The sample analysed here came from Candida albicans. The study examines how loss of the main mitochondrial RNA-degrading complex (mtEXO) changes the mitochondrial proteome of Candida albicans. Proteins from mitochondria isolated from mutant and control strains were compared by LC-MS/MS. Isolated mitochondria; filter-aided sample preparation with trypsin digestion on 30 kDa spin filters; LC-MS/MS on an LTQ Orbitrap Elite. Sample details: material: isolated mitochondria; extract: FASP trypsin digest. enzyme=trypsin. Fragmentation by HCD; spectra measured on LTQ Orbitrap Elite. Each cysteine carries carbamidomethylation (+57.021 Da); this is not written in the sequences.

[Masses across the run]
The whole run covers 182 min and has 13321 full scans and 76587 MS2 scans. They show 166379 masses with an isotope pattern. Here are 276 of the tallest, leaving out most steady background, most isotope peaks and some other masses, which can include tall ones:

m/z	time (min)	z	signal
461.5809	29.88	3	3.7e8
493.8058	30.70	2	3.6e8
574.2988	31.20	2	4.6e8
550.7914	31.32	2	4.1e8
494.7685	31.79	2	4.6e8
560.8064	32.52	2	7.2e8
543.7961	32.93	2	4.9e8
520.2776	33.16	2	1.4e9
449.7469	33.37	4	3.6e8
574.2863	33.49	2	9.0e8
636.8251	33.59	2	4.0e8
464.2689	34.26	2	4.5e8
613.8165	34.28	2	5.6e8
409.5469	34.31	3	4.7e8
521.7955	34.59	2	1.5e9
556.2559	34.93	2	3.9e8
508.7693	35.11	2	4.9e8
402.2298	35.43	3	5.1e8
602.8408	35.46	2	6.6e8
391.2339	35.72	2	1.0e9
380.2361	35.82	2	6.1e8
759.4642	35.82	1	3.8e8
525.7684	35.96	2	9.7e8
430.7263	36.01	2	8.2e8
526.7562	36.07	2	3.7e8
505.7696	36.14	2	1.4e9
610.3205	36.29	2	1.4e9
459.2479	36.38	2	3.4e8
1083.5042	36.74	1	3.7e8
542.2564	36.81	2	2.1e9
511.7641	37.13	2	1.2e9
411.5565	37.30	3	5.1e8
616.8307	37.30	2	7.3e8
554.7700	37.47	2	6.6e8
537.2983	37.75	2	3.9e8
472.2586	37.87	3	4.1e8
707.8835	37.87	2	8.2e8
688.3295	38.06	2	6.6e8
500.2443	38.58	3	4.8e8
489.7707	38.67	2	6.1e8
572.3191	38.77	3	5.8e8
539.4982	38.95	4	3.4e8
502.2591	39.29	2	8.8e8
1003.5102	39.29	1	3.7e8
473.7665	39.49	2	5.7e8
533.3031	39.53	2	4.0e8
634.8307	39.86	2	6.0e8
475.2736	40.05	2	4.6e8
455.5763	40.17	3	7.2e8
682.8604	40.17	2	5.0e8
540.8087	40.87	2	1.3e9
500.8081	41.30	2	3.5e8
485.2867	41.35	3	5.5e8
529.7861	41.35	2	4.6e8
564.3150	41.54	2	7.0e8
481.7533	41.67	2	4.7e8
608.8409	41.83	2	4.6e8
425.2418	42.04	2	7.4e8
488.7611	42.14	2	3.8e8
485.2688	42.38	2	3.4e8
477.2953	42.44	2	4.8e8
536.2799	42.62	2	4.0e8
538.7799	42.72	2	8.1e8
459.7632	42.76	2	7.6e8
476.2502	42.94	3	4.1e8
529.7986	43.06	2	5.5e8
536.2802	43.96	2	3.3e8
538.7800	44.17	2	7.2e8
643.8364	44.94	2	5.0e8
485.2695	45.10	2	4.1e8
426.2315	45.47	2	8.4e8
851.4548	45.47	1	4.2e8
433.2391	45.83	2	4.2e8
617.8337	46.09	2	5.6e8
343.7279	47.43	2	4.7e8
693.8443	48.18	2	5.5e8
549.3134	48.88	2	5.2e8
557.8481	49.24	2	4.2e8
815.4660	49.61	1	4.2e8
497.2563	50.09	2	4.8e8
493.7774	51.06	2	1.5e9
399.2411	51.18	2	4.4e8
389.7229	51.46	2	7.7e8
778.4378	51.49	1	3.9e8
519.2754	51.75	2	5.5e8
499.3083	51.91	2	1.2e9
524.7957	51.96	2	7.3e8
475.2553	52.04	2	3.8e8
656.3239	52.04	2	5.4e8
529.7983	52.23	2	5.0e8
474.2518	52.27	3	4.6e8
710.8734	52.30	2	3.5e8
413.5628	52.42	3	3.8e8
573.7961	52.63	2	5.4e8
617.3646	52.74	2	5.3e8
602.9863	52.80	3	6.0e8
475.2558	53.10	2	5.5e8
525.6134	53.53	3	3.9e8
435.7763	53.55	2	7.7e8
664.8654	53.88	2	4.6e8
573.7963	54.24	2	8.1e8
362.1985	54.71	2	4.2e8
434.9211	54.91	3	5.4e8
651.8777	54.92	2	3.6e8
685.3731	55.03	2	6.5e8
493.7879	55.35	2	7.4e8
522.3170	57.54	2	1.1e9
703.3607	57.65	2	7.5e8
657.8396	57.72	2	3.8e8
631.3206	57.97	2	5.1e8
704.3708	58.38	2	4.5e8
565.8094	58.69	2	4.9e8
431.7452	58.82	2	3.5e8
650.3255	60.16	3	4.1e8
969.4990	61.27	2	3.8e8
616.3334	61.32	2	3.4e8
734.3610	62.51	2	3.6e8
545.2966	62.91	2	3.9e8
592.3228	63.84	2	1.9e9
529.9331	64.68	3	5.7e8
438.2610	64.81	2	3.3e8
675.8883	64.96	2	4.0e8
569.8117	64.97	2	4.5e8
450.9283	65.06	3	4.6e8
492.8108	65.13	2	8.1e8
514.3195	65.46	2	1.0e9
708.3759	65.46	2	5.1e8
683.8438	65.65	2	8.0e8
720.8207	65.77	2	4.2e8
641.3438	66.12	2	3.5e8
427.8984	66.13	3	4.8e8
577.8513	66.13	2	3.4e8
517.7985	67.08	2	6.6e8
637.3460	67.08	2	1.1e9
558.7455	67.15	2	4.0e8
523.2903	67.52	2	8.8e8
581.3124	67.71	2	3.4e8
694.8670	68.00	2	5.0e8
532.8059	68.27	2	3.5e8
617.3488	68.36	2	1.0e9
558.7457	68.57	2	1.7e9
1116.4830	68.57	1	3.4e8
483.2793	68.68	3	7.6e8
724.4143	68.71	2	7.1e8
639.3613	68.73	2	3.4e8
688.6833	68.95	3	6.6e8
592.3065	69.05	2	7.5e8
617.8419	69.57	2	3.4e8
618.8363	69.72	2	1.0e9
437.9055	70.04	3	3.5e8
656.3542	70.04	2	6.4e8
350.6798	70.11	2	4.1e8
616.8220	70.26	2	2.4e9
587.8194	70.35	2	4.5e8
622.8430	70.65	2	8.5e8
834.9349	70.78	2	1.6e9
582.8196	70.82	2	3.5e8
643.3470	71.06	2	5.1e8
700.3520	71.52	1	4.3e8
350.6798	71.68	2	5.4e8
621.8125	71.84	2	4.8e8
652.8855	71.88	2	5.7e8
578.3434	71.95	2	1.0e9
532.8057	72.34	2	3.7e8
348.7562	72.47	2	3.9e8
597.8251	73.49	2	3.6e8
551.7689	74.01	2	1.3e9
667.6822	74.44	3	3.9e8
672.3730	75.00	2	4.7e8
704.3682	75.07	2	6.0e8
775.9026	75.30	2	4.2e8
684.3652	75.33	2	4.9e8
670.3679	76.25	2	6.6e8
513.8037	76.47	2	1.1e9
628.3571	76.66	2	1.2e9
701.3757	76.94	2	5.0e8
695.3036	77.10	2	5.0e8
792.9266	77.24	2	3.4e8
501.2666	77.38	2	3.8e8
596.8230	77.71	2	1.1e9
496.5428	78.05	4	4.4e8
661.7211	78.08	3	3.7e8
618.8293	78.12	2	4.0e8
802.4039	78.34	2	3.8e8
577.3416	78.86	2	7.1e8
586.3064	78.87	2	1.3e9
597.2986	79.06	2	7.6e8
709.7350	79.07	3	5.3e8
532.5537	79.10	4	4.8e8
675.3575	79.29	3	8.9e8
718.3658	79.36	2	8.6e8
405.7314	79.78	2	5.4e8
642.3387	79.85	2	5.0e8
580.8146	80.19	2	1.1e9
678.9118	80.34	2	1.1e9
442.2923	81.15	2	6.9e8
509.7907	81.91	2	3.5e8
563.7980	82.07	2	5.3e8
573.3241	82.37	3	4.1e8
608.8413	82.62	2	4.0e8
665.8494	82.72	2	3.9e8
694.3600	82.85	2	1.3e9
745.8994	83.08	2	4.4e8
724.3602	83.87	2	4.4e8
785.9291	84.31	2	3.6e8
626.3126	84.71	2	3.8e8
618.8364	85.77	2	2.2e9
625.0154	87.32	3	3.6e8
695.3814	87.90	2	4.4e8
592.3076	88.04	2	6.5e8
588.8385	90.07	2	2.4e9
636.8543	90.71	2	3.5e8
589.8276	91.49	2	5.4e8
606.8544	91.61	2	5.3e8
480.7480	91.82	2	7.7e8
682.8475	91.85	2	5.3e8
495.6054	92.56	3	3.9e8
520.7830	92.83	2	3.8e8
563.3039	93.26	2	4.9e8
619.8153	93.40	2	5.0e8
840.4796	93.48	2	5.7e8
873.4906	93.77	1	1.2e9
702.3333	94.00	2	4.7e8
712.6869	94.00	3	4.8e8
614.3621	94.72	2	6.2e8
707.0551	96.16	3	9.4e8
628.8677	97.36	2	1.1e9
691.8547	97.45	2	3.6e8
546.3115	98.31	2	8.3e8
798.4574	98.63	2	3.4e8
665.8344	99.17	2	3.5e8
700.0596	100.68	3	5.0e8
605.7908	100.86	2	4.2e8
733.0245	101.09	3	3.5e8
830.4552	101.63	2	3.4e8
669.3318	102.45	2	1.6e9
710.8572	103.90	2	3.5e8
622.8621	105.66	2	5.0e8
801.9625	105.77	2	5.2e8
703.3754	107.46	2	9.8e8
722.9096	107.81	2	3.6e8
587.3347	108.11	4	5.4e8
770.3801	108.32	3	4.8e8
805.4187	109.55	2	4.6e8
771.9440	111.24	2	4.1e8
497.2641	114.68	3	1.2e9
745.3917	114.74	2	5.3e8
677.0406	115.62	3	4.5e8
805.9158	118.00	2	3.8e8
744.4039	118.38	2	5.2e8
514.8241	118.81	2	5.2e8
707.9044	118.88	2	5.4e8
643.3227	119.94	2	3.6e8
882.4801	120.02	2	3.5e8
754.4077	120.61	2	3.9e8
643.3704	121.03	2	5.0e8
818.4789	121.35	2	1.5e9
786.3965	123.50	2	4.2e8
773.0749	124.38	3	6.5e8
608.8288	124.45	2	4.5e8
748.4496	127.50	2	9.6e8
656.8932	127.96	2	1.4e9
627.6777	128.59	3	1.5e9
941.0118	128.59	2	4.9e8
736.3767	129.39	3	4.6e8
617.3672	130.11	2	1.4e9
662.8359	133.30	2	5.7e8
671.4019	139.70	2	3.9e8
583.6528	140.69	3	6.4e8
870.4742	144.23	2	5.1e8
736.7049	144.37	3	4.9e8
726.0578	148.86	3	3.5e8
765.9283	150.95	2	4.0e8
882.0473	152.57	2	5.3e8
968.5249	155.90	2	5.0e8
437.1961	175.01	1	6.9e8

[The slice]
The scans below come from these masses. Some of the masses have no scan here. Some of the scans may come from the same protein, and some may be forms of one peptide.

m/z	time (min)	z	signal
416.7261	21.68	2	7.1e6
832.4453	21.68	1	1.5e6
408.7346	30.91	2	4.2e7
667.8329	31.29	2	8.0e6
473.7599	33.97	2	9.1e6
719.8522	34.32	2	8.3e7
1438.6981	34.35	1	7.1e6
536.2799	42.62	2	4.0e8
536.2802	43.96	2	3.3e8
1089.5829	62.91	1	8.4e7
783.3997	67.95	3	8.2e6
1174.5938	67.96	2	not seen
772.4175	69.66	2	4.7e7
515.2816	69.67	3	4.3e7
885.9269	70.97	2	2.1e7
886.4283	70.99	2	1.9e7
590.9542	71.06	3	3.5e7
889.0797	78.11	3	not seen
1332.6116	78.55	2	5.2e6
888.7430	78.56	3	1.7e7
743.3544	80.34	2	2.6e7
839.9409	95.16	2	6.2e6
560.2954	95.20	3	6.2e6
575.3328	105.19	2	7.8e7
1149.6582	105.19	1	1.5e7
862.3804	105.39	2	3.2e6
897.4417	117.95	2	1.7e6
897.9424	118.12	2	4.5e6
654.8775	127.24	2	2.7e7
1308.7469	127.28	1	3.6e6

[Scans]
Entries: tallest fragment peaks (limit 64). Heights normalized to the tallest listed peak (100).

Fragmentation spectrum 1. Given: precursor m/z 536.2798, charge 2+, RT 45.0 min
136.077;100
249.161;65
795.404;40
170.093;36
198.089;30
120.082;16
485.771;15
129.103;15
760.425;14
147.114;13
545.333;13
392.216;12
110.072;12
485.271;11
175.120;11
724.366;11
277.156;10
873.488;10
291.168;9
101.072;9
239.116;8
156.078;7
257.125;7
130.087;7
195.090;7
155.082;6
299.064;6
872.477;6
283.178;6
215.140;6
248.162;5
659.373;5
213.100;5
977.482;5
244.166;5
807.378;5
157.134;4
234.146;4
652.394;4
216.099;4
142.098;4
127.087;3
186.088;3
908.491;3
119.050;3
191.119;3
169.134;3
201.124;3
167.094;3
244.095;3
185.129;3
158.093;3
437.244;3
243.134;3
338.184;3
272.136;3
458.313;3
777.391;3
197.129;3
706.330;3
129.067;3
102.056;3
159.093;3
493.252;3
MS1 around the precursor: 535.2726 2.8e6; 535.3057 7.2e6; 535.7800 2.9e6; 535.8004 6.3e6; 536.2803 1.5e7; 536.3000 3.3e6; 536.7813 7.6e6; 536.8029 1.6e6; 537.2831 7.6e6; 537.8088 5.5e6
Best candidate: YLANYAAGTK (fair)
Protein: Metallo-beta-lactamase domain-containing protein (CAALFM_C503730WA, A0A1D8PNS2), if the peptide is right
Peak labels: {"int. AG-CO": 101.07, "int. AG": 129.07, "y1-H2O": 129.10, "y1-NH3": 130.09, "imm. Y": 136.08, "y1": 147.11, "int. LA-CO": 157.13, "int. AN-CO": 158.09, "int. LA": 185.13, "int. AN": 186.09, "y2": 248.16, "a2": 249.16, "b2": 277.16, "y7": 724.37, "y8-H2O": 777.39, "y8": 795.40, "b8-NH3": 807.38, "y9": 908.49}

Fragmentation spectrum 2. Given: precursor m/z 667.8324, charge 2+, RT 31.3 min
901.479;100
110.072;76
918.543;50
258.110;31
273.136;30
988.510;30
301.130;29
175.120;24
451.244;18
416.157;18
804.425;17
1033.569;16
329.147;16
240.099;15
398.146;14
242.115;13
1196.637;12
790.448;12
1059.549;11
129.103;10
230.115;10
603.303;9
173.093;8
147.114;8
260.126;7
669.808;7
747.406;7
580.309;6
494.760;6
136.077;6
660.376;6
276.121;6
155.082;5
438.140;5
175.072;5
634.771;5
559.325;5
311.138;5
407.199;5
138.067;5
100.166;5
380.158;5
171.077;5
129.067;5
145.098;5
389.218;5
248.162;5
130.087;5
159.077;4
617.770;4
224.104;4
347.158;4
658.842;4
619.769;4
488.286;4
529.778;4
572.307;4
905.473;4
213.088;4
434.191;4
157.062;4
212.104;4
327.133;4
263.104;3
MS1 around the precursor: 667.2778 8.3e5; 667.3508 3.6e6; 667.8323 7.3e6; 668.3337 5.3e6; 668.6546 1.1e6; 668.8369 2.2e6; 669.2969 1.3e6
Best candidate: SSTASPGSTAVVDR (firm)
Protein: Endoplasmic reticulum transmembrane protein (CAALFM_C202410WA, A0A1D8PGL1)
Peak labels: {"b2-H2O": 157.06, "b2": 175.07, "y1": 175.12, "int. SPG-H2O": 224.10, "int. SPG": 242.12, "b3-H2O": 258.11, "int. STA": 260.13, "b3": 276.12, "b4-H2O": 329.15, "b4": 347.16, "y3": 389.22, "b5": 434.19, "y9²⁺": 451.24, "y4": 488.29, "y10²⁺": 494.76, "y5": 559.33, "y6": 660.38, "y7": 747.41, "y8": 804.43, "y9": 901.48, "y10": 988.51, "y11": 1059.55}

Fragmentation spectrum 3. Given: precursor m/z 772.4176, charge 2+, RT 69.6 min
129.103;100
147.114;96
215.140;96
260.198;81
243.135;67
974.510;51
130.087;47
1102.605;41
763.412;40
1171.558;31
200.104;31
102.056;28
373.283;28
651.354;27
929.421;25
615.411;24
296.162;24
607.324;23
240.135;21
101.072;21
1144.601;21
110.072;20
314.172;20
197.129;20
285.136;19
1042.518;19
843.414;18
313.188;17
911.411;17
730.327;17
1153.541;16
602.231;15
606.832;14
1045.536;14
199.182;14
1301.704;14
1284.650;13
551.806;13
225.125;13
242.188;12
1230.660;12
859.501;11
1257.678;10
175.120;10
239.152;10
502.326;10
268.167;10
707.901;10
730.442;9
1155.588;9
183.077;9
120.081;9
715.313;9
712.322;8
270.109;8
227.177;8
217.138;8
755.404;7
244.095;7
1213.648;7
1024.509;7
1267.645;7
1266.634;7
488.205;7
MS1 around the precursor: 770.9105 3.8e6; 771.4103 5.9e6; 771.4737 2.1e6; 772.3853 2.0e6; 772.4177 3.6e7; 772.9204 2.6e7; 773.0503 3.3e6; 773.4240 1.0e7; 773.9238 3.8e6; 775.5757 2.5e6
Best candidate: ELAQKDEDLEILK (firm)
Protein: Endoplasmic reticulum transmembrane protein (CAALFM_C202410WA, A0A1D8PGL1)
Peak labels: {"imm. Q": 101.07, "a1": 102.06, "y1-H2O": 129.10, "y1-NH3": 130.09, "y1": 147.11, "int. IL-CO": 199.18, "int. AQ": 200.10, "a2": 215.14, "b2-H2O": 225.13, "int. IL": 227.18, "y2-H2O": 242.19, "b2": 243.14, "y2": 260.20, "b3-H2O": 296.16, "int. LAQ": 313.19, "b3": 314.17, "y3": 373.28, "int. KDED": 488.21, "y4": 502.33, "y9²⁺": 551.81, "y10-H2O²⁺": 606.83, "y10-NH3²⁺": 607.32, "y5": 615.41, "y11²⁺": 651.35, "y12²⁺": 707.90, "y6": 730.44, "precursor-H2O²⁺": 763.41, "b8-H2O": 911.41, "b8": 929.42, "y8": 974.51, "b9-H2O": 1024.51, "b9": 1042.52, "y9": 1102.61, "b10-H2O": 1153.54, "b10": 1171.56, "y10-NH3": 1213.65, "y10": 1230.66, "b11-H2O": 1266.63, "b11-H2O+i": 1267.65, "b11": 1284.65, "y11": 1301.70}

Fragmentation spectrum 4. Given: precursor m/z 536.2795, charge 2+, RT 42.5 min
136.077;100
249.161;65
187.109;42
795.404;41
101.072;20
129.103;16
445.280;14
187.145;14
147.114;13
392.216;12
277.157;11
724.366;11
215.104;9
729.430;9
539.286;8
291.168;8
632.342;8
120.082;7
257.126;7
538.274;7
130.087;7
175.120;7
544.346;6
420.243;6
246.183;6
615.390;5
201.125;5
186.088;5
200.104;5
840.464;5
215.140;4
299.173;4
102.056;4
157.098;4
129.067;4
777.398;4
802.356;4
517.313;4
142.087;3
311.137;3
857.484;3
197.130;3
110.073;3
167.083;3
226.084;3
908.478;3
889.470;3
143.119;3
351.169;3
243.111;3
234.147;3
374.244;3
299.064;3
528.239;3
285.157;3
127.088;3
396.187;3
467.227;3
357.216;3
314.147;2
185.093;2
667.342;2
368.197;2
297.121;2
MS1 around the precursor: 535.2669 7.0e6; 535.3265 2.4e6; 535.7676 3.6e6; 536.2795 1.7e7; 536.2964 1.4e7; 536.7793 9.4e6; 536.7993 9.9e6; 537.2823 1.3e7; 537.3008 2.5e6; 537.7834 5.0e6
Best candidate: YLANYAAGTK (fair)
Protein: Metallo-beta-lactamase domain-containing protein (CAALFM_C503730WA, A0A1D8PNS2), if the peptide is right
Peak labels: {"int. AG-CO": 101.07, "int. AG": 129.07, "y1-H2O": 129.10, "y1-NH3": 130.09, "imm. Y": 136.08, "y1": 147.11, "int. AN": 186.09, "int. AAG": 200.10, "a2": 249.16, "b2": 277.16, "int. LAN": 299.17, "y7": 724.37, "y8-H2O": 777.40, "y8": 795.40}
Further peaks fit a co-eluting peptide: DVQNAVAQVK, charge 2, m/z 536.30; its peaks: b2 215.10, y2 246.18, y3 374.24, y4 445.28, y5 544.35, y6 615.39, y7 729.43, y8 857.48

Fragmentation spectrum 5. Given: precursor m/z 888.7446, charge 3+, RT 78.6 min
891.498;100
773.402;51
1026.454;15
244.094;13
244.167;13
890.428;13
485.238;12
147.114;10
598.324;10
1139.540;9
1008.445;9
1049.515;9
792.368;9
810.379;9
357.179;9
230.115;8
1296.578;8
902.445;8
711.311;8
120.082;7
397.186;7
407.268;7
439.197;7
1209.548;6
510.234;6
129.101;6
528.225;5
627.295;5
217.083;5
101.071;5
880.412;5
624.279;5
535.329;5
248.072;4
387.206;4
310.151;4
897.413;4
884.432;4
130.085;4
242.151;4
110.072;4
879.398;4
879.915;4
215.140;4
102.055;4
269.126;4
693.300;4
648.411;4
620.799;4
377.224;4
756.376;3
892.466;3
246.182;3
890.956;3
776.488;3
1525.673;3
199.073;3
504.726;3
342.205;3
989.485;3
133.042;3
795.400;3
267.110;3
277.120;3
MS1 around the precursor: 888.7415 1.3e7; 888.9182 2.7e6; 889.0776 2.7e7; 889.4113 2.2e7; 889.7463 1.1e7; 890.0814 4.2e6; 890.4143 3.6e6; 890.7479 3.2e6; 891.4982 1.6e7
Best candidate: ATHEANSVSEITQSCFEPGNQMVK (firm)
Protein: Tubulin alpha chain (TUB1, P87066)
Peak labels: {"imm. Q": 101.07, "imm. E": 102.06, "imm. H": 110.07, "imm. F": 120.08, "y1-H2O": 129.10, "y1-NH3": 130.09, "imm. C(cam)": 133.04, "y1": 147.11, "int. SE-H2O": 199.07, "int. IT": 215.14, "int. SE": 217.08, "int. TQ": 230.12, "y2": 246.18, "int. SC": 248.07, "int. HE": 267.11, "int. PGN": 269.13, "int. FE": 277.12, "b3": 310.15, "y3": 377.22, "y7²⁺": 387.21, "int. PGNQ": 397.19, "b4": 439.20, "b10-H2O²⁺": 504.73, "b5": 510.23, "int. PGNQM": 528.23, "b12²⁺": 620.80, "b6": 624.28, "int. PGNQMV": 627.30, "b7-H2O": 693.30, "b7": 711.31, "y7-NH3": 756.38, "y7": 773.40, "b8-H2O": 792.37, "b8": 810.38, "b9-H2O": 879.40, "y8-H2O": 884.43, "b9": 897.41, "y8": 902.45, "b10-H2O": 1008.45, "b10": 1026.45, "y9": 1049.52, "b11": 1139.54, "y10": 1209.55, "y11": 1296.58}

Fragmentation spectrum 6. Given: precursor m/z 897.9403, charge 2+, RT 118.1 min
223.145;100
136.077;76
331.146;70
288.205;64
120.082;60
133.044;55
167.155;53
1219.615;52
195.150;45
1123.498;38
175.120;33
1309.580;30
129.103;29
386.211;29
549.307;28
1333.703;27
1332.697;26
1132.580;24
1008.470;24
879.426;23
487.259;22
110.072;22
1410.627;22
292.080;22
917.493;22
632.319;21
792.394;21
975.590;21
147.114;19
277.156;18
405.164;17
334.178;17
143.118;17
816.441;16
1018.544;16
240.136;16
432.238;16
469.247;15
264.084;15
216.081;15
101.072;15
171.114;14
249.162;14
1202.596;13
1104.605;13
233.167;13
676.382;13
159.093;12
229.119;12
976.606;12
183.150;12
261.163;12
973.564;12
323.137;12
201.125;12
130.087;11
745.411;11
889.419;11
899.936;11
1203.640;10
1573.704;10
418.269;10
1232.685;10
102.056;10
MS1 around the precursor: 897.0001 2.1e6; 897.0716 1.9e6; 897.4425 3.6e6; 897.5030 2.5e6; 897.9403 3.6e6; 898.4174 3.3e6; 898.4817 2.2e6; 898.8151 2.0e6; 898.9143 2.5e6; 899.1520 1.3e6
Best candidate: AVCMLSNTTAIAEAWR selected as M+1 (firm)
Protein: Tubulin alpha chain (TUB1, P87066)
Peak labels: {"imm. E": 102.06, "imm. C(cam)": 133.04, "a2": 143.12, "imm. W": 159.09, "b2": 171.11, "y1": 175.12, "b3": 331.15, "int. CML": 405.16, "y3": 432.24, "y5": 632.32, "y6": 745.41, "y7": 816.44, "y8": 917.49, "y9": 1018.54, "y10": 1132.58, "y11-NH3": 1202.60, "y11": 1219.62, "y12": 1332.70, "y12+i": 1333.70}

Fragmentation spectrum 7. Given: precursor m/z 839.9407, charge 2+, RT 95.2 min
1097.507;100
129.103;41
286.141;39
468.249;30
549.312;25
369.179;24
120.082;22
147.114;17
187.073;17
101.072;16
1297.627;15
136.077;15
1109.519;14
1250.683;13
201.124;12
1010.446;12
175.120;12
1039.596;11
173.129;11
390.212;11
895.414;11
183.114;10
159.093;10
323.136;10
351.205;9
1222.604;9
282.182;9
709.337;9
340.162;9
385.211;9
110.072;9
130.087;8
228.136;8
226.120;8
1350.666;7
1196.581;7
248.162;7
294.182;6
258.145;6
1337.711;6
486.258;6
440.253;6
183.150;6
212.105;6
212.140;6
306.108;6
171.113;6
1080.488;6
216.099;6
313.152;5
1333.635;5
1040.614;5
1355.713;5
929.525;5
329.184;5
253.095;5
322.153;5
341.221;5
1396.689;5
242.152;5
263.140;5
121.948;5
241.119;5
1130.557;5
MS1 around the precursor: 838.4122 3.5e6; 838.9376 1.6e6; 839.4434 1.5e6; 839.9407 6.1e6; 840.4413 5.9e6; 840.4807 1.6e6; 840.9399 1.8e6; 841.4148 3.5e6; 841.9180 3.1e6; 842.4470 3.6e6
Best candidate: KTVQLVDWCPTGFK (firm)
Protein: Tubulin alpha chain (TUB1, P87066)
Peak labels: {"imm. Q": 101.07, "imm. F": 120.08, "y1-H2O": 129.10, "y1-NH3": 130.09, "y1": 147.11, "imm. W": 159.09, "b2-H2O": 212.14, "y2": 294.18, "int. TVQ": 329.18, "int. VQL": 341.22, "y3": 351.21, "b4-NH3": 440.25, "y5": 549.31, "y6": 709.34, "y7": 895.41, "y8": 1010.45, "y9": 1109.52, "b9": 1130.56, "y10": 1222.60, "y11-NH3": 1333.64, "y11": 1350.67}

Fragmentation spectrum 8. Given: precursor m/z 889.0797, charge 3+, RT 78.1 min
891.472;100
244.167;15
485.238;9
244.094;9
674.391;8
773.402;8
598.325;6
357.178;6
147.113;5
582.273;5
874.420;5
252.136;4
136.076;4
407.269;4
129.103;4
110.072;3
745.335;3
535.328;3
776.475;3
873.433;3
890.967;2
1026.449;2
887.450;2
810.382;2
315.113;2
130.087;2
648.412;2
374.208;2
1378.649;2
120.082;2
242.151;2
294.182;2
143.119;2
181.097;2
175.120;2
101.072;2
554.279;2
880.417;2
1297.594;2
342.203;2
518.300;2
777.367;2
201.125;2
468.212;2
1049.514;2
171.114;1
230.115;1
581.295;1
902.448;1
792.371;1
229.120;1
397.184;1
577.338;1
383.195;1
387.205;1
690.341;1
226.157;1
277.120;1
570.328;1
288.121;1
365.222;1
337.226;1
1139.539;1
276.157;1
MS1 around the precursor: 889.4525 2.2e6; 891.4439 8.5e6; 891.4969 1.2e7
Best candidate: ATHEANSVSEITQSCFEPGNQMVK selected as M+1 (good)
Protein: Tubulin alpha chain (TUB1, P87066)
Peak labels: {"imm. Q": 101.07, "imm. H": 110.07, "imm. F": 120.08, "y1-H2O": 129.10, "y1-NH3": 130.09, "y1": 147.11, "y7²⁺": 387.21, "b8-NH3²⁺": 397.18, "y7": 773.40, "b8-H2O": 792.37, "b8": 810.38, "y8": 902.45, "b10": 1026.45, "y9": 1049.51, "b11": 1139.54}

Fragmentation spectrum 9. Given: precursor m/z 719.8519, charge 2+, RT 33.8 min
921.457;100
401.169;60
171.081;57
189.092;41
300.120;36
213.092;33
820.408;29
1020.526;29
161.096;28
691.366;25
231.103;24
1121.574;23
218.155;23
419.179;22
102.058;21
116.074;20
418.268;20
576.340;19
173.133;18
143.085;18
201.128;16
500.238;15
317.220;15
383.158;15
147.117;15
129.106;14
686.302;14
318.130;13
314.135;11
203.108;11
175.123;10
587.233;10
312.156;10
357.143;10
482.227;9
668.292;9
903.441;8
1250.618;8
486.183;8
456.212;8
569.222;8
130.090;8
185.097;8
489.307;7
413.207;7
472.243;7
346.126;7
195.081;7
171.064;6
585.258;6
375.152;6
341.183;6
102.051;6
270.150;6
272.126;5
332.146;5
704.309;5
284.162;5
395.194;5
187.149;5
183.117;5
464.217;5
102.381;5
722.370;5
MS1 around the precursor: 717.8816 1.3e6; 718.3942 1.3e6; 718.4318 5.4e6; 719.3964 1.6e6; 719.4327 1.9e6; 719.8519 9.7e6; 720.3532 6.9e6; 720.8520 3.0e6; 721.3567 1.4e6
Best candidate: STETVTEDSATVAK (firm)
Protein: Endoplasmic reticulum transmembrane protein (CAALFM_C202410WA, A0A1D8PGL1)
Peak labels: {"b3-H2O": 300.12, "int. TET-H2O": 314.14, "y3": 317.22, "b3": 318.13, "int. TET": 332.15, "int. TED": 346.13, "int. DSAT": 375.15, "b4-H2O": 401.17, "y4": 418.27, "b4": 419.18, "y5": 489.31, "b5-H2O": 500.24, "y6": 576.34, "y7": 691.37, "y8": 820.41, "y9-H2O": 903.44, "y9": 921.46, "y10": 1020.53, "y11": 1121.57, "y12": 1250.62}

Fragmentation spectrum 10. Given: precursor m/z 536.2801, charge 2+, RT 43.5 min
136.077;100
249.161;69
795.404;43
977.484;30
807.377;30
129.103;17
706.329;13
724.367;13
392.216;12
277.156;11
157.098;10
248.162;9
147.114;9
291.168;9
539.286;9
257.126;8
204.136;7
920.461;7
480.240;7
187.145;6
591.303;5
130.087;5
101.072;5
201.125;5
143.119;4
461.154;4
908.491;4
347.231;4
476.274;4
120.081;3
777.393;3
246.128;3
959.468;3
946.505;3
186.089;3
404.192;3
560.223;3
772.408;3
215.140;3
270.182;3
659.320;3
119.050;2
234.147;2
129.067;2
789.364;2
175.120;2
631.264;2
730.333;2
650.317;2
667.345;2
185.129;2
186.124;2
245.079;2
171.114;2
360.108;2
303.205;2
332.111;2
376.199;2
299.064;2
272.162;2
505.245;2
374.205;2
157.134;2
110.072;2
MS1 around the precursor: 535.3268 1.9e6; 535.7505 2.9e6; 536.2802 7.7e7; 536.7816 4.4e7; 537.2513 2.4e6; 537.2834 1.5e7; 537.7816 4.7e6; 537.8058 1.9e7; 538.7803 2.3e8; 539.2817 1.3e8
Best candidate: YLANYAAGTK (fair)
Protein: Metallo-beta-lactamase domain-containing protein (CAALFM_C503730WA, A0A1D8PNS2), if the peptide is right
Peak labels: {"int. AG-CO": 101.07, "int. AG": 129.07, "y1-H2O": 129.10, "y1-NH3": 130.09, "imm. Y": 136.08, "y1": 147.11, "int. LA-CO": 157.13, "int. LA": 185.13, "int. AN": 186.09, "y2": 248.16, "a2": 249.16, "b2": 277.16, "y7": 724.37, "y8-H2O": 777.39, "y8": 795.40, "b8-NH3": 807.38, "y9": 908.49}

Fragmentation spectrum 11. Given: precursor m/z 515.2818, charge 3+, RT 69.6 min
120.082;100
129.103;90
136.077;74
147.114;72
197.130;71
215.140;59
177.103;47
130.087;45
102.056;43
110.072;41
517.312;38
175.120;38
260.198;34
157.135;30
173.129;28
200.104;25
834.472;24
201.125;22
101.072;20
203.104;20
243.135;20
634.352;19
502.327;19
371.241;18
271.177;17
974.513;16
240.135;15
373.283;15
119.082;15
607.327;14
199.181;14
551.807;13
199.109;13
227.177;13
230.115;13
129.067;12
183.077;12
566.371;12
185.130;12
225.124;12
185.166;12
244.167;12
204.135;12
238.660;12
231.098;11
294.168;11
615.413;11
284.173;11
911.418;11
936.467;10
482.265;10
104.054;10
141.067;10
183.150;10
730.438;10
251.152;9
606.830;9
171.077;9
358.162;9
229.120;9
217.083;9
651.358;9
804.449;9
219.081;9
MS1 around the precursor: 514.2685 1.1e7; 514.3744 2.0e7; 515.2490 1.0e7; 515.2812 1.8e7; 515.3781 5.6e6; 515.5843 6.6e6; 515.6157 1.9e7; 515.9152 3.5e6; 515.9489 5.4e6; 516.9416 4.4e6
Same neutral mass as scan 3, in a different charge state and at about the same time. The peaks in common include scan 3's y2, y3, y4, y5, y6, y8, y9²⁺ and y11²⁺.
Best candidate: ELAQKDEDLEILK (firm)
Protein: Endoplasmic reticulum transmembrane protein (CAALFM_C202410WA, A0A1D8PGL1)
Peak labels: {"imm. Q": 101.07, "a1": 102.06, "y1-H2O": 129.10, "y1-NH3": 130.09, "y1": 147.11, "a2": 215.14, "b2-H2O": 225.12, "b2": 243.14, "y2": 260.20, "int. EDL": 358.16, "y3": 373.28, "y4": 502.33, "y9²⁺": 551.81, "y10-H2O²⁺": 606.83, "y10-NH3²⁺": 607.33, "y5": 615.41, "y11²⁺": 651.36, "y6": 730.44, "b8-H2O": 911.42, "y8": 974.51}

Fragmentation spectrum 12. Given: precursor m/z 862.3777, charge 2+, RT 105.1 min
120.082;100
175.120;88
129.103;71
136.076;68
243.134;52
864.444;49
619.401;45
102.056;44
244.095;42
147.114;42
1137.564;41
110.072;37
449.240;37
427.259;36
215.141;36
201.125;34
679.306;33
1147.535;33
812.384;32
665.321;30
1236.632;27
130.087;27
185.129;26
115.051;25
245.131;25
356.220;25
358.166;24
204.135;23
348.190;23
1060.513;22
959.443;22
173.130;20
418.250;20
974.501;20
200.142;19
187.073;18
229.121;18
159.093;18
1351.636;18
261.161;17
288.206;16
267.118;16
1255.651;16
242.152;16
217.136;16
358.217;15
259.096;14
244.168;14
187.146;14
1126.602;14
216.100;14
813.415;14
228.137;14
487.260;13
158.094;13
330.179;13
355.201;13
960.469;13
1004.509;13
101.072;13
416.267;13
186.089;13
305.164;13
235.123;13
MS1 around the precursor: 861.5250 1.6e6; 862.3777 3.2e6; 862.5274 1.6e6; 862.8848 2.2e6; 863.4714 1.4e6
Best candidate: GGEEGFSTFFSETGSGK (firm)
Protein: Tubulin alpha chain (TUB1, P87066)
Peak labels: {"imm. E": 102.06, "b2": 115.05, "imm. F": 120.08, "y1-H2O": 129.10, "y1-NH3": 130.09, "y1": 147.11, "y2": 204.14, "a3": 216.10, "b3": 244.10, "y4-H2O": 330.18, "y4": 348.19, "y5": 449.24, "y7": 665.32, "y8": 812.38, "y9": 959.44, "y10": 1060.51, "y11": 1147.54, "y13": 1351.64}

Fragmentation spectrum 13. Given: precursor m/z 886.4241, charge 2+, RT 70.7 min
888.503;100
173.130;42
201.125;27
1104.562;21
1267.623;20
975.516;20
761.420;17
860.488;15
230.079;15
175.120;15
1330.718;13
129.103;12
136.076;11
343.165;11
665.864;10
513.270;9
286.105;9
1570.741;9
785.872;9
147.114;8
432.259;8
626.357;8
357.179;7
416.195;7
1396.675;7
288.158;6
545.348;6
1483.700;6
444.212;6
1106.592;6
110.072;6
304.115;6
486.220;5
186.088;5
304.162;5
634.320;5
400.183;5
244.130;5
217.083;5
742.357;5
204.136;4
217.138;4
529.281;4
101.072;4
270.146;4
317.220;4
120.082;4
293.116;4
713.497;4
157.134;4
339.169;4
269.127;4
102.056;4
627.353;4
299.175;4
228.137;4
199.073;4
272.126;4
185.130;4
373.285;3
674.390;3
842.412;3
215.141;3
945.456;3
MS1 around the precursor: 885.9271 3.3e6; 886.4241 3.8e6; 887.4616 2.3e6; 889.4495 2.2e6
Best candidate: SLSSEYEDVSELKER selected as M+1 (firm)
Protein: Endoplasmic reticulum transmembrane protein (CAALFM_C202410WA, A0A1D8PGL1)
Peak labels: {"imm. E": 102.06, "imm. Y": 136.08, "a2": 173.13, "y1": 175.12, "int. SE-H2O": 199.07, "b2": 201.13, "int. SE": 217.08, "b3-H2O": 270.15, "int. SSE-H2O": 286.11, "b3": 288.16, "int. EY": 293.12, "int. SSE": 304.12, "y2": 304.16, "b4-H2O": 357.18, "y3": 432.26, "b5-H2O": 486.22, "y4": 545.35, "y10²⁺": 634.32, "y5": 674.39, "y12²⁺": 742.36, "y6": 761.42, "y13²⁺": 785.87, "y14²⁺": 842.41, "y7": 860.49, "y8": 975.52, "y9": 1104.56, "y10": 1267.62, "y11": 1396.68, "y12": 1483.70, "y13": 1570.74}

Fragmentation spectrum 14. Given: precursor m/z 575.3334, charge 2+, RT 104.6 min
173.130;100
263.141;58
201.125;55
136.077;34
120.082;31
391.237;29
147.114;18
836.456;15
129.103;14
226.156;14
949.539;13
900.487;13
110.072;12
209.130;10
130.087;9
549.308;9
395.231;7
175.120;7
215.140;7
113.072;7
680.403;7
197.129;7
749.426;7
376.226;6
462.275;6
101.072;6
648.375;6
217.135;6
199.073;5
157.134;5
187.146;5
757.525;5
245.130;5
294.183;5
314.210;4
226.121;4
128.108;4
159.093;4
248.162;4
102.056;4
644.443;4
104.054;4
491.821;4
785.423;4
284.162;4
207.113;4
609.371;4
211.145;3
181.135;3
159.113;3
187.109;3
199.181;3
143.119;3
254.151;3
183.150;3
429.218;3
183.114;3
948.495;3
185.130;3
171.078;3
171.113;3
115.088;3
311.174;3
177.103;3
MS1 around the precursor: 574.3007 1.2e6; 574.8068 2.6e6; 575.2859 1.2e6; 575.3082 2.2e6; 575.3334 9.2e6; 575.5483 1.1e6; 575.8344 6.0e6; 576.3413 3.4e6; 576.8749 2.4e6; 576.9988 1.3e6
Best candidate: SILSTVSAPFK (firm)
Protein: Endoplasmic reticulum transmembrane protein (CAALFM_C202410WA, A0A1D8PGL1)
Peak labels: {"imm. F": 120.08, "y1-H2O": 129.10, "y1-NH3": 130.09, "y1": 147.11, "int. VS-CO": 159.11, "a2": 173.13, "b2-H2O": 183.11, "int. VS": 187.11, "b2": 201.13, "int. PF-CO": 217.14, "int. PF": 245.13, "y2": 294.18, "b3": 314.21, "y3": 391.24, "y4": 462.28, "y5": 549.31, "y6": 648.38, "y7": 749.43, "y8": 836.46, "y9": 949.54}

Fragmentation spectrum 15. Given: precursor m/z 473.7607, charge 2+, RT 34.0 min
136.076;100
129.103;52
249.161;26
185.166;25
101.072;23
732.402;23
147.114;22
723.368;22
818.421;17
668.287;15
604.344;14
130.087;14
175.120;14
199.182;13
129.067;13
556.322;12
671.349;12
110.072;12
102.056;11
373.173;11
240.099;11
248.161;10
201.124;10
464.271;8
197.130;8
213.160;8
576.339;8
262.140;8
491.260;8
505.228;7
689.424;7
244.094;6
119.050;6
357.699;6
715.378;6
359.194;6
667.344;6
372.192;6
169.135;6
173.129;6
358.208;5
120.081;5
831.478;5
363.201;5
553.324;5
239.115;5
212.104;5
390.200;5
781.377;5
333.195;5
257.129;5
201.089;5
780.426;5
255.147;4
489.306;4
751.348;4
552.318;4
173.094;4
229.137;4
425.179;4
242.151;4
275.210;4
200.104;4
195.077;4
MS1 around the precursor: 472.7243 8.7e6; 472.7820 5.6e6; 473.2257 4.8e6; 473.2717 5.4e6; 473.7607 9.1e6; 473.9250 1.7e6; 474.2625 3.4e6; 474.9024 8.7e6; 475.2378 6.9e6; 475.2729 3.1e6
Best candidate: KFDGNLPR (good)
Protein: Golgi apparatus membrane protein TVP18 (TVP18, Q5APC0)
Peak labels: {"imm. F": 120.08, "y1": 175.12, "y2-NH3": 255.15, "a3": 363.20, "y5": 556.32, "y6": 671.35, "y7": 818.42}

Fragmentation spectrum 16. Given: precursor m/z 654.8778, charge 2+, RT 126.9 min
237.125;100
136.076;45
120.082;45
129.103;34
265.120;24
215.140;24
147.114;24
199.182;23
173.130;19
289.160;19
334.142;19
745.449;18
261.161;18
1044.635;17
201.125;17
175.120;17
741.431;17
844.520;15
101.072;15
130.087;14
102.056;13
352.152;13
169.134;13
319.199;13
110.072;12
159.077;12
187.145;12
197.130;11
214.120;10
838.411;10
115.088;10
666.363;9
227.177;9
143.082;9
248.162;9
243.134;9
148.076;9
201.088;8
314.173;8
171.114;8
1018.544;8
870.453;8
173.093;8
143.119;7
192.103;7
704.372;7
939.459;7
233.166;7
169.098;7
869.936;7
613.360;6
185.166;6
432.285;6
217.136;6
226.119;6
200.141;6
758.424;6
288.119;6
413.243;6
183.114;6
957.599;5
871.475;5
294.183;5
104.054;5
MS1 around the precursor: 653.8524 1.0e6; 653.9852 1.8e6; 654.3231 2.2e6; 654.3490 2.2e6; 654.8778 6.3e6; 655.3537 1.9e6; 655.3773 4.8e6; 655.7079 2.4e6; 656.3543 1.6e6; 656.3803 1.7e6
Best candidate: TYSLVAELIATK (firm)
Protein: Endoplasmic reticulum transmembrane protein (CAALFM_C202410WA, A0A1D8PGL1)
Peak labels: {"imm. E": 102.06, "y1-H2O": 129.10, "y1-NH3": 130.09, "imm. Y": 136.08, "y1": 147.11, "a2": 237.13, "y2": 248.16, "b2": 265.12, "int. AEL": 314.17, "y3": 319.20, "b3-H2O": 334.14, "b3": 352.15, "int. LVAE": 413.24, "y4": 432.29, "y7": 745.45, "y8": 844.52, "y9": 957.60, "y10": 1044.64}

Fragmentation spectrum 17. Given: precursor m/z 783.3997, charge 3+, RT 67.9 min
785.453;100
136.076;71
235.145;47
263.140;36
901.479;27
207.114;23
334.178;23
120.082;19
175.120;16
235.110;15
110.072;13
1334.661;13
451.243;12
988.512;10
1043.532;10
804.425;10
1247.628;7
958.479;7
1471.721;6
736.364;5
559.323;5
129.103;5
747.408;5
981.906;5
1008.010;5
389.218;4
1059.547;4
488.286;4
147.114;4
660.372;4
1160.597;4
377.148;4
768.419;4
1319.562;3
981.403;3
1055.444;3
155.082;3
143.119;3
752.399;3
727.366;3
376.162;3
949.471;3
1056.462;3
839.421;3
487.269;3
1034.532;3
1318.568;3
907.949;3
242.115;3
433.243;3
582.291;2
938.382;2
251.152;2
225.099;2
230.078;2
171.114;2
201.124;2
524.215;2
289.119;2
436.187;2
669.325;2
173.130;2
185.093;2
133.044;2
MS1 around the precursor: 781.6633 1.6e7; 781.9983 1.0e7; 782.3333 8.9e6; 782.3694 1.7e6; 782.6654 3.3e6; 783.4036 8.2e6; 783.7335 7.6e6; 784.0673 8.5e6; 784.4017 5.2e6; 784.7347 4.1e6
Compared with scan 2, this peptide measures about 1013.53 Da heavier. Shared peaks include scan 2's y5, y6, y7, y8, y9, y9²⁺, y10 and y11.
Best candidate: VYAVTTELHSSTASPGSTAVVDR (firm)
Protein: Endoplasmic reticulum transmembrane protein (CAALFM_C202410WA, A0A1D8PGL1)
Peak labels: {"imm. H": 110.07, "imm. Y": 136.08, "int. AV-CO": 143.12, "int. PG": 155.08, "int. AV": 171.11, "int. VT-CO": 173.13, "y1": 175.12, "int. SP": 185.09, "int. VT": 201.12, "int. YA-CO": 207.11, "int. HS": 225.10, "int. YA": 235.11, "a2": 235.15, "int. SPG": 242.12, "int. LH": 251.15, "b2": 263.14, "b3": 334.18, "y3": 389.22, "b4": 433.24, "y9²⁺": 451.24, "y4": 488.29, "y5": 559.32, "y6": 660.37, "y15-H2O²⁺": 727.37, "y15²⁺": 736.36, "y7": 747.41, "y8": 804.43, "y9": 901.48, "y18²⁺": 907.95, "y19-H2O²⁺": 949.47, "y19²⁺": 958.48, "y10": 988.51, "y20²⁺": 1008.01, "y21-H2O²⁺": 1034.53, "y21²⁺": 1043.53, "y11": 1059.55, "y12": 1160.60, "y13": 1247.63, "y14": 1334.66, "y15": 1471.72}

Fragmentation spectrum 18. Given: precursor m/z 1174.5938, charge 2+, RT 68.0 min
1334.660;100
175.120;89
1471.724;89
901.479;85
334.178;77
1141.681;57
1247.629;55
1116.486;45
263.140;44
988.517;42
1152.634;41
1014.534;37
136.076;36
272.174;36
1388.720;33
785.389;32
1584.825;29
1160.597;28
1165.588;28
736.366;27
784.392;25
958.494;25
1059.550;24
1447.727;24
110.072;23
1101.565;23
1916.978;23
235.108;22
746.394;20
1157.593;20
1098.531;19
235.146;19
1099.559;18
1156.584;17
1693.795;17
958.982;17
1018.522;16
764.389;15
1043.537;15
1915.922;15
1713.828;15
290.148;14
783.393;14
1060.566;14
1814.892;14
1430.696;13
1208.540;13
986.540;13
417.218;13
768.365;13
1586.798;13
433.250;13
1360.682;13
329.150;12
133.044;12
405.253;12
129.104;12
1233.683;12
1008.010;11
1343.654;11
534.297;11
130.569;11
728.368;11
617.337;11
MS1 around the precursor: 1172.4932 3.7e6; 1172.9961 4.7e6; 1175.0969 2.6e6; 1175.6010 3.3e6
The same neutral mass as scan 17, at another charge and at about the same time. Recurring here: that scan's y11, y12, y13, y14, y15, y15²⁺, y20²⁺ and y21²⁺.
Best candidate: VYAVTTELHSSTASPGSTAVVDR (firm)
Protein: Endoplasmic reticulum transmembrane protein (CAALFM_C202410WA, A0A1D8PGL1)
Peak labels: {"imm. H": 110.07, "imm. Y": 136.08, "y1": 175.12, "int. YA": 235.11, "a2": 235.15, "b2": 263.14, "y2": 290.15, "int. SPGS": 329.15, "b3": 334.18, "a4": 405.25, "b4": 433.25, "b5": 534.30, "b6-H2O": 617.34, "y15²⁺": 736.37, "b7": 764.39, "y16-NH3²⁺": 784.39, "y9": 901.48, "a9": 986.54, "y10": 988.52, "y20²⁺": 1008.01, "b9": 1014.53, "y21²⁺": 1043.54, "y11": 1059.55, "b10": 1101.57, "y12": 1160.60, "precursor-H2O²⁺": 1165.59, "y13": 1247.63, "y14": 1334.66, "b13": 1360.68, "b14": 1447.73, "y15": 1471.72, "y16": 1584.83, "y18": 1814.89}

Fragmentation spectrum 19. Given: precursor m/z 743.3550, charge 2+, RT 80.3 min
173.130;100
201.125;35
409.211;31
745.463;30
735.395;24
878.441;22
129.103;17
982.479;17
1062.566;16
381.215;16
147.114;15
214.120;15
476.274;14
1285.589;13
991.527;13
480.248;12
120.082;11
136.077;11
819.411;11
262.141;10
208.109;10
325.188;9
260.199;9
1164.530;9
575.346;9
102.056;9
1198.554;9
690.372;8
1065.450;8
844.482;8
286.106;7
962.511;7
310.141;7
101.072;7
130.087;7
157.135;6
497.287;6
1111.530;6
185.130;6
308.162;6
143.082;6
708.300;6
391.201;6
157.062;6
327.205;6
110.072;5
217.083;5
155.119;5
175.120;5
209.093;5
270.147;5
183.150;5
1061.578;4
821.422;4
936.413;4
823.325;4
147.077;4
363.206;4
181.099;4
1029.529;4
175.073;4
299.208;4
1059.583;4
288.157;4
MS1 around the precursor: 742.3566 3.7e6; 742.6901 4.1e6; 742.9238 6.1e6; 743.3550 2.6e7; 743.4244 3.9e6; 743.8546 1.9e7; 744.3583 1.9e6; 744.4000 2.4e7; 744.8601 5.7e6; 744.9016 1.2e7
Best candidate: SLSSEYEDVSELK (firm)
Protein: Endoplasmic reticulum transmembrane protein (CAALFM_C202410WA, A0A1D8PGL1)
Peak labels: {"imm. E": 102.06, "y1-H2O": 129.10, "y1-NH3": 130.09, "imm. Y": 136.08, "y1": 147.11, "a2": 173.13, "b2": 201.13, "y2": 260.20, "b3-H2O": 270.15, "b3": 288.16, "y4": 476.27, "y5": 575.35, "y6": 690.37, "y7": 819.41, "y8": 982.48, "y9": 1111.53, "y10": 1198.55, "y11": 1285.59}

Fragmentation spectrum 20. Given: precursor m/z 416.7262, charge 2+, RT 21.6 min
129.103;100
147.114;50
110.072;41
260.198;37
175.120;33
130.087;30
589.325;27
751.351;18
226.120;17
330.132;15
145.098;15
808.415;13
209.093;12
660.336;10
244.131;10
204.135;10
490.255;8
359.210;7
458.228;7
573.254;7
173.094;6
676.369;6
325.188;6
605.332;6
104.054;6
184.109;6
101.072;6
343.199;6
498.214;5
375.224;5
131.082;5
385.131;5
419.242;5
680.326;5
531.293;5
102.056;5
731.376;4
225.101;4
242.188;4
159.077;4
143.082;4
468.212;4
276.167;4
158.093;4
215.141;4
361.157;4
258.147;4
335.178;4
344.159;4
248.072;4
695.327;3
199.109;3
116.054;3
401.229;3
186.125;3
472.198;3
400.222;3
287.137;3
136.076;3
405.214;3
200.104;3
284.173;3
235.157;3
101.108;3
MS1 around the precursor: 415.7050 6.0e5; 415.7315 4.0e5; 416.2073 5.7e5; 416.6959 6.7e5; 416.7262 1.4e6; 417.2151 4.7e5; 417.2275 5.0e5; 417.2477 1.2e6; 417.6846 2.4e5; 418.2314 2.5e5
Best candidate: DKVDDLK (firm)
Protein: Endoplasmic reticulum transmembrane protein (CAALFM_C202410WA, A0A1D8PGL1)
Peak labels: {"imm. K": 101.11, "y1-H2O": 129.10, "y1-NH3": 130.09, "y1": 147.11, "b2-H2O": 226.12, "y2-H2O": 242.19, "b2": 244.13, "y2": 260.20, "b3-H2O": 325.19, "int. VDD": 330.13, "b3": 343.20, "y6²⁺": 359.21, "y3": 375.22, "b4": 458.23, "y4": 490.26, "b5": 573.25, "y5": 589.33}

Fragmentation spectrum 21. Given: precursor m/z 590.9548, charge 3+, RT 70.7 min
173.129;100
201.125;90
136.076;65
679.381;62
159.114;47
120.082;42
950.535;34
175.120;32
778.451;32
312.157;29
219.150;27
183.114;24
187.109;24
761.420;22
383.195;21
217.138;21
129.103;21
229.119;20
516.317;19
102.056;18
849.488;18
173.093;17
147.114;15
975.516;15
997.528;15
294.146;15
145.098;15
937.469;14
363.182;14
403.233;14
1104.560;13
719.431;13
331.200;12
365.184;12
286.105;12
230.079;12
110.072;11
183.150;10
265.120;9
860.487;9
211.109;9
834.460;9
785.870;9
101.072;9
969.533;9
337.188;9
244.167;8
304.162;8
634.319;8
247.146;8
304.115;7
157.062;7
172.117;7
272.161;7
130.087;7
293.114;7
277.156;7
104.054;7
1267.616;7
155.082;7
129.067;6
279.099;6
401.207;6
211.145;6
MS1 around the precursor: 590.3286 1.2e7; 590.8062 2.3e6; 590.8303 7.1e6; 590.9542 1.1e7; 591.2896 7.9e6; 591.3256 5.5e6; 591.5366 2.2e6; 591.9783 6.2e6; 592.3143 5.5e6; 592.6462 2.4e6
Against scan 19, this peptide measures about 285.15 Da heavier. The peaks in common include scan 19's b2. Moved by the same mass: that scan's y4 to 761.42 (y6 here), y5 to 860.49 (y7 here), y6 to 975.52 (y8 here), y7 to 1104.56 (y9 here), y8 to 1267.62 (y10 here).
Best candidate: SLSSEYEDVSELKER (firm)
Protein: Endoplasmic reticulum transmembrane protein (CAALFM_C202410WA, A0A1D8PGL1)
Peak labels: {"imm. E": 102.06, "imm. Y": 136.08, "a2": 173.13, "y1": 175.12, "b2-H2O": 183.11, "b2": 201.13, "int. SSE-H2O": 286.11, "int. SSE": 304.12, "y2": 304.16, "y10²⁺": 634.32, "y6": 761.42, "y13²⁺": 785.87, "y7": 860.49, "y8": 975.52, "y9": 1104.56, "y10": 1267.62}
Further peaks fit a co-eluting peptide: EVTAVYIVER, charge 2, m/z 589.83; its peaks: b2 229.12, b4 401.21, y3 403.23, y4 516.32, y5 679.38, y6 778.45, y7 849.49, y8 950.54

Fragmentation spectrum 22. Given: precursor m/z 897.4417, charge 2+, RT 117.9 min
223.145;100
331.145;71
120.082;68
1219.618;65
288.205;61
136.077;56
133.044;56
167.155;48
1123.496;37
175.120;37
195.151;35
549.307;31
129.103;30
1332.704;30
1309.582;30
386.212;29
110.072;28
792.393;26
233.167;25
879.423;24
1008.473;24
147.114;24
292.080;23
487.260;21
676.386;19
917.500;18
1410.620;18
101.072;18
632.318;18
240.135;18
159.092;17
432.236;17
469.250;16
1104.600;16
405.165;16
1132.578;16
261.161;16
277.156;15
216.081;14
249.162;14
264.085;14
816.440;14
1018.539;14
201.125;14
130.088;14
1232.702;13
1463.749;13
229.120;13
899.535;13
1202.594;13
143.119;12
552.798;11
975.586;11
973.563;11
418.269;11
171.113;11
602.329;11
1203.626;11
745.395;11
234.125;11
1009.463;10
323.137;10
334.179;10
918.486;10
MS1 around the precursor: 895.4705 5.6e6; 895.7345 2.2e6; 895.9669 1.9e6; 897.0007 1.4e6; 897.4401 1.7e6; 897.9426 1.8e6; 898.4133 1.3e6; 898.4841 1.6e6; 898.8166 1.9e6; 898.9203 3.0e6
Best candidate: AVCMLSNTTAIAEAWR (firm)
Protein: Tubulin alpha chain (TUB1, P87066)
Peak labels: {"imm. C(cam)": 133.04, "a2": 143.12, "imm. W": 159.09, "b2": 171.11, "y1": 175.12, "b3": 331.15, "int. CML": 405.17, "y3": 432.24, "y5": 632.32, "y6": 745.40, "y7": 816.44, "y8": 917.50, "y9": 1018.54, "y10": 1132.58, "y11-NH3": 1202.59, "y11": 1219.62, "y12": 1332.70, "y13": 1463.75}

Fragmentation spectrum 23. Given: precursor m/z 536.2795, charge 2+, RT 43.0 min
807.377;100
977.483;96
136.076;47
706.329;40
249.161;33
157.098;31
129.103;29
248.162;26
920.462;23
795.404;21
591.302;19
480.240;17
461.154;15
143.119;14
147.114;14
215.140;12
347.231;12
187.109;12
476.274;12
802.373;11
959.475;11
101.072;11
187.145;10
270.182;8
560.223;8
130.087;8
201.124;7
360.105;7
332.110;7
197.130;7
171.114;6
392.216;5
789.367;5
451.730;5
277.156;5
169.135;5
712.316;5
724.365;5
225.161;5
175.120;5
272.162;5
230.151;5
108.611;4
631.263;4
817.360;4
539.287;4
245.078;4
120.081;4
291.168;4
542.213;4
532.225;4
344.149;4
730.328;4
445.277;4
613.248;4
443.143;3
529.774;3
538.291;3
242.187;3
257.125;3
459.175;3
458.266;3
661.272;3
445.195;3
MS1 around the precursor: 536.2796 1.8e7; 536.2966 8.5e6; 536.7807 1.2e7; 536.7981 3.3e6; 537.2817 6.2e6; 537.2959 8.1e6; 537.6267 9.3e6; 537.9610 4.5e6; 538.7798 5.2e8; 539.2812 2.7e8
Best candidate: YLANYAAGTK (tentative)
Protein: Metallo-beta-lactamase domain-containing protein (CAALFM_C503730WA, A0A1D8PNS2), if the peptide is right
Peak labels: {"y1-H2O": 129.10, "y1-NH3": 130.09, "imm. Y": 136.08, "y1": 147.11, "y2-H2O": 230.15, "y2": 248.16, "a2": 249.16, "b2": 277.16, "y7": 724.37, "y8": 795.40, "b8-NH3": 807.38}

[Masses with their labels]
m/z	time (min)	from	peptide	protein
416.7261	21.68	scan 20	DKVDDLK	Endoplasmic reticulum transmembrane protein (A0A1D8PGL1)
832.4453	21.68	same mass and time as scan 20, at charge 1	DKVDDLK	Endoplasmic reticulum transmembrane protein (A0A1D8PGL1)
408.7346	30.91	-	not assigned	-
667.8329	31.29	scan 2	SSTASPGSTAVVDR	Endoplasmic reticulum transmembrane protein (A0A1D8PGL1)
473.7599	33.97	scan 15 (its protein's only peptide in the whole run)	KFDGNLPR	TVP18 (rests on one peptide)
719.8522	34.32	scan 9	STETVTEDSATVAK	Endoplasmic reticulum transmembrane protein (A0A1D8PGL1)
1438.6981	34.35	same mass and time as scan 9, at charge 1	STETVTEDSATVAK	Endoplasmic reticulum transmembrane protein (A0A1D8PGL1)
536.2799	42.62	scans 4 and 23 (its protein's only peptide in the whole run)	YLANYAAGTK (uncertain)	Metallo-beta-lactamase domain-containing protein (A0A1D8PNS2), if the peptide is right (rests on one peptide)
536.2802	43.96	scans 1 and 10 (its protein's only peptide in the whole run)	YLANYAAGTK (uncertain)	Metallo-beta-lactamase domain-containing protein (A0A1D8PNS2), if the peptide is right (rests on one peptide)
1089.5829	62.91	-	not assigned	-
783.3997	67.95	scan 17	VYAVTTELHSSTASPGSTAVVDR	Endoplasmic reticulum transmembrane protein (A0A1D8PGL1)
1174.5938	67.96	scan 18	VYAVTTELHSSTASPGSTAVVDR	Endoplasmic reticulum transmembrane protein (A0A1D8PGL1)
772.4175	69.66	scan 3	ELAQKDEDLEILK	Endoplasmic reticulum transmembrane protein (A0A1D8PGL1)
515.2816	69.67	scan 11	ELAQKDEDLEILK	Endoplasmic reticulum transmembrane protein (A0A1D8PGL1)
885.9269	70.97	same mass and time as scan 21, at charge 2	SLSSEYEDVSELKER	Endoplasmic reticulum transmembrane protein (A0A1D8PGL1)
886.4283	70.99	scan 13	SLSSEYEDVSELKER selected as M+1	Endoplasmic reticulum transmembrane protein (A0A1D8PGL1)
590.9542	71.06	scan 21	SLSSEYEDVSELKER	Endoplasmic reticulum transmembrane protein (A0A1D8PGL1)
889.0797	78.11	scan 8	ATHEANSVSEITQSCFEPGNQMVK selected as M+1	TUB1
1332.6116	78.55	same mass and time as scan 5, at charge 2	ATHEANSVSEITQSCFEPGNQMVK	TUB1
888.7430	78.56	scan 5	ATHEANSVSEITQSCFEPGNQMVK	TUB1
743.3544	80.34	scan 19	SLSSEYEDVSELK	Endoplasmic reticulum transmembrane protein (A0A1D8PGL1)
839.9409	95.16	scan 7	KTVQLVDWCPTGFK	TUB1
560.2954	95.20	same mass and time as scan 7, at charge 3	KTVQLVDWCPTGFK	TUB1
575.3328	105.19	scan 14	SILSTVSAPFK	Endoplasmic reticulum transmembrane protein (A0A1D8PGL1)
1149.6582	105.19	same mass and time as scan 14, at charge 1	SILSTVSAPFK	Endoplasmic reticulum transmembrane protein (A0A1D8PGL1)
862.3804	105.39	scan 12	GGEEGFSTFFSETGSGK	TUB1
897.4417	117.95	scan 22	AVCMLSNTTAIAEAWR	TUB1
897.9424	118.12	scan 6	AVCMLSNTTAIAEAWR selected as M+1	TUB1
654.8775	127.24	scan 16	TYSLVAELIATK	Endoplasmic reticulum transmembrane protein (A0A1D8PGL1)
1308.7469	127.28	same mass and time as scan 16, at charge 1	TYSLVAELIATK	Endoplasmic reticulum transmembrane protein (A0A1D8PGL1)

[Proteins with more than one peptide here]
- Scans 2, 3, 9, 11, 13, 14, 16, 17, 18, 19, 20 and 21: 9 peptides of Endoplasmic reticulum transmembrane protein (CAALFM_C202410WA, A0A1D8PGL1). These scans cover residues 33-43, 69-91, 121-153, 157-169 and 174-188 of its 189 residues.
- Scans 5, 6, 7, 8, 12 and 22: 4 peptides of Tubulin alpha chain (TUB1, P87066). These scans cover residues 45-61, 282-305, 340-353 and 375-390 of its 448 residues.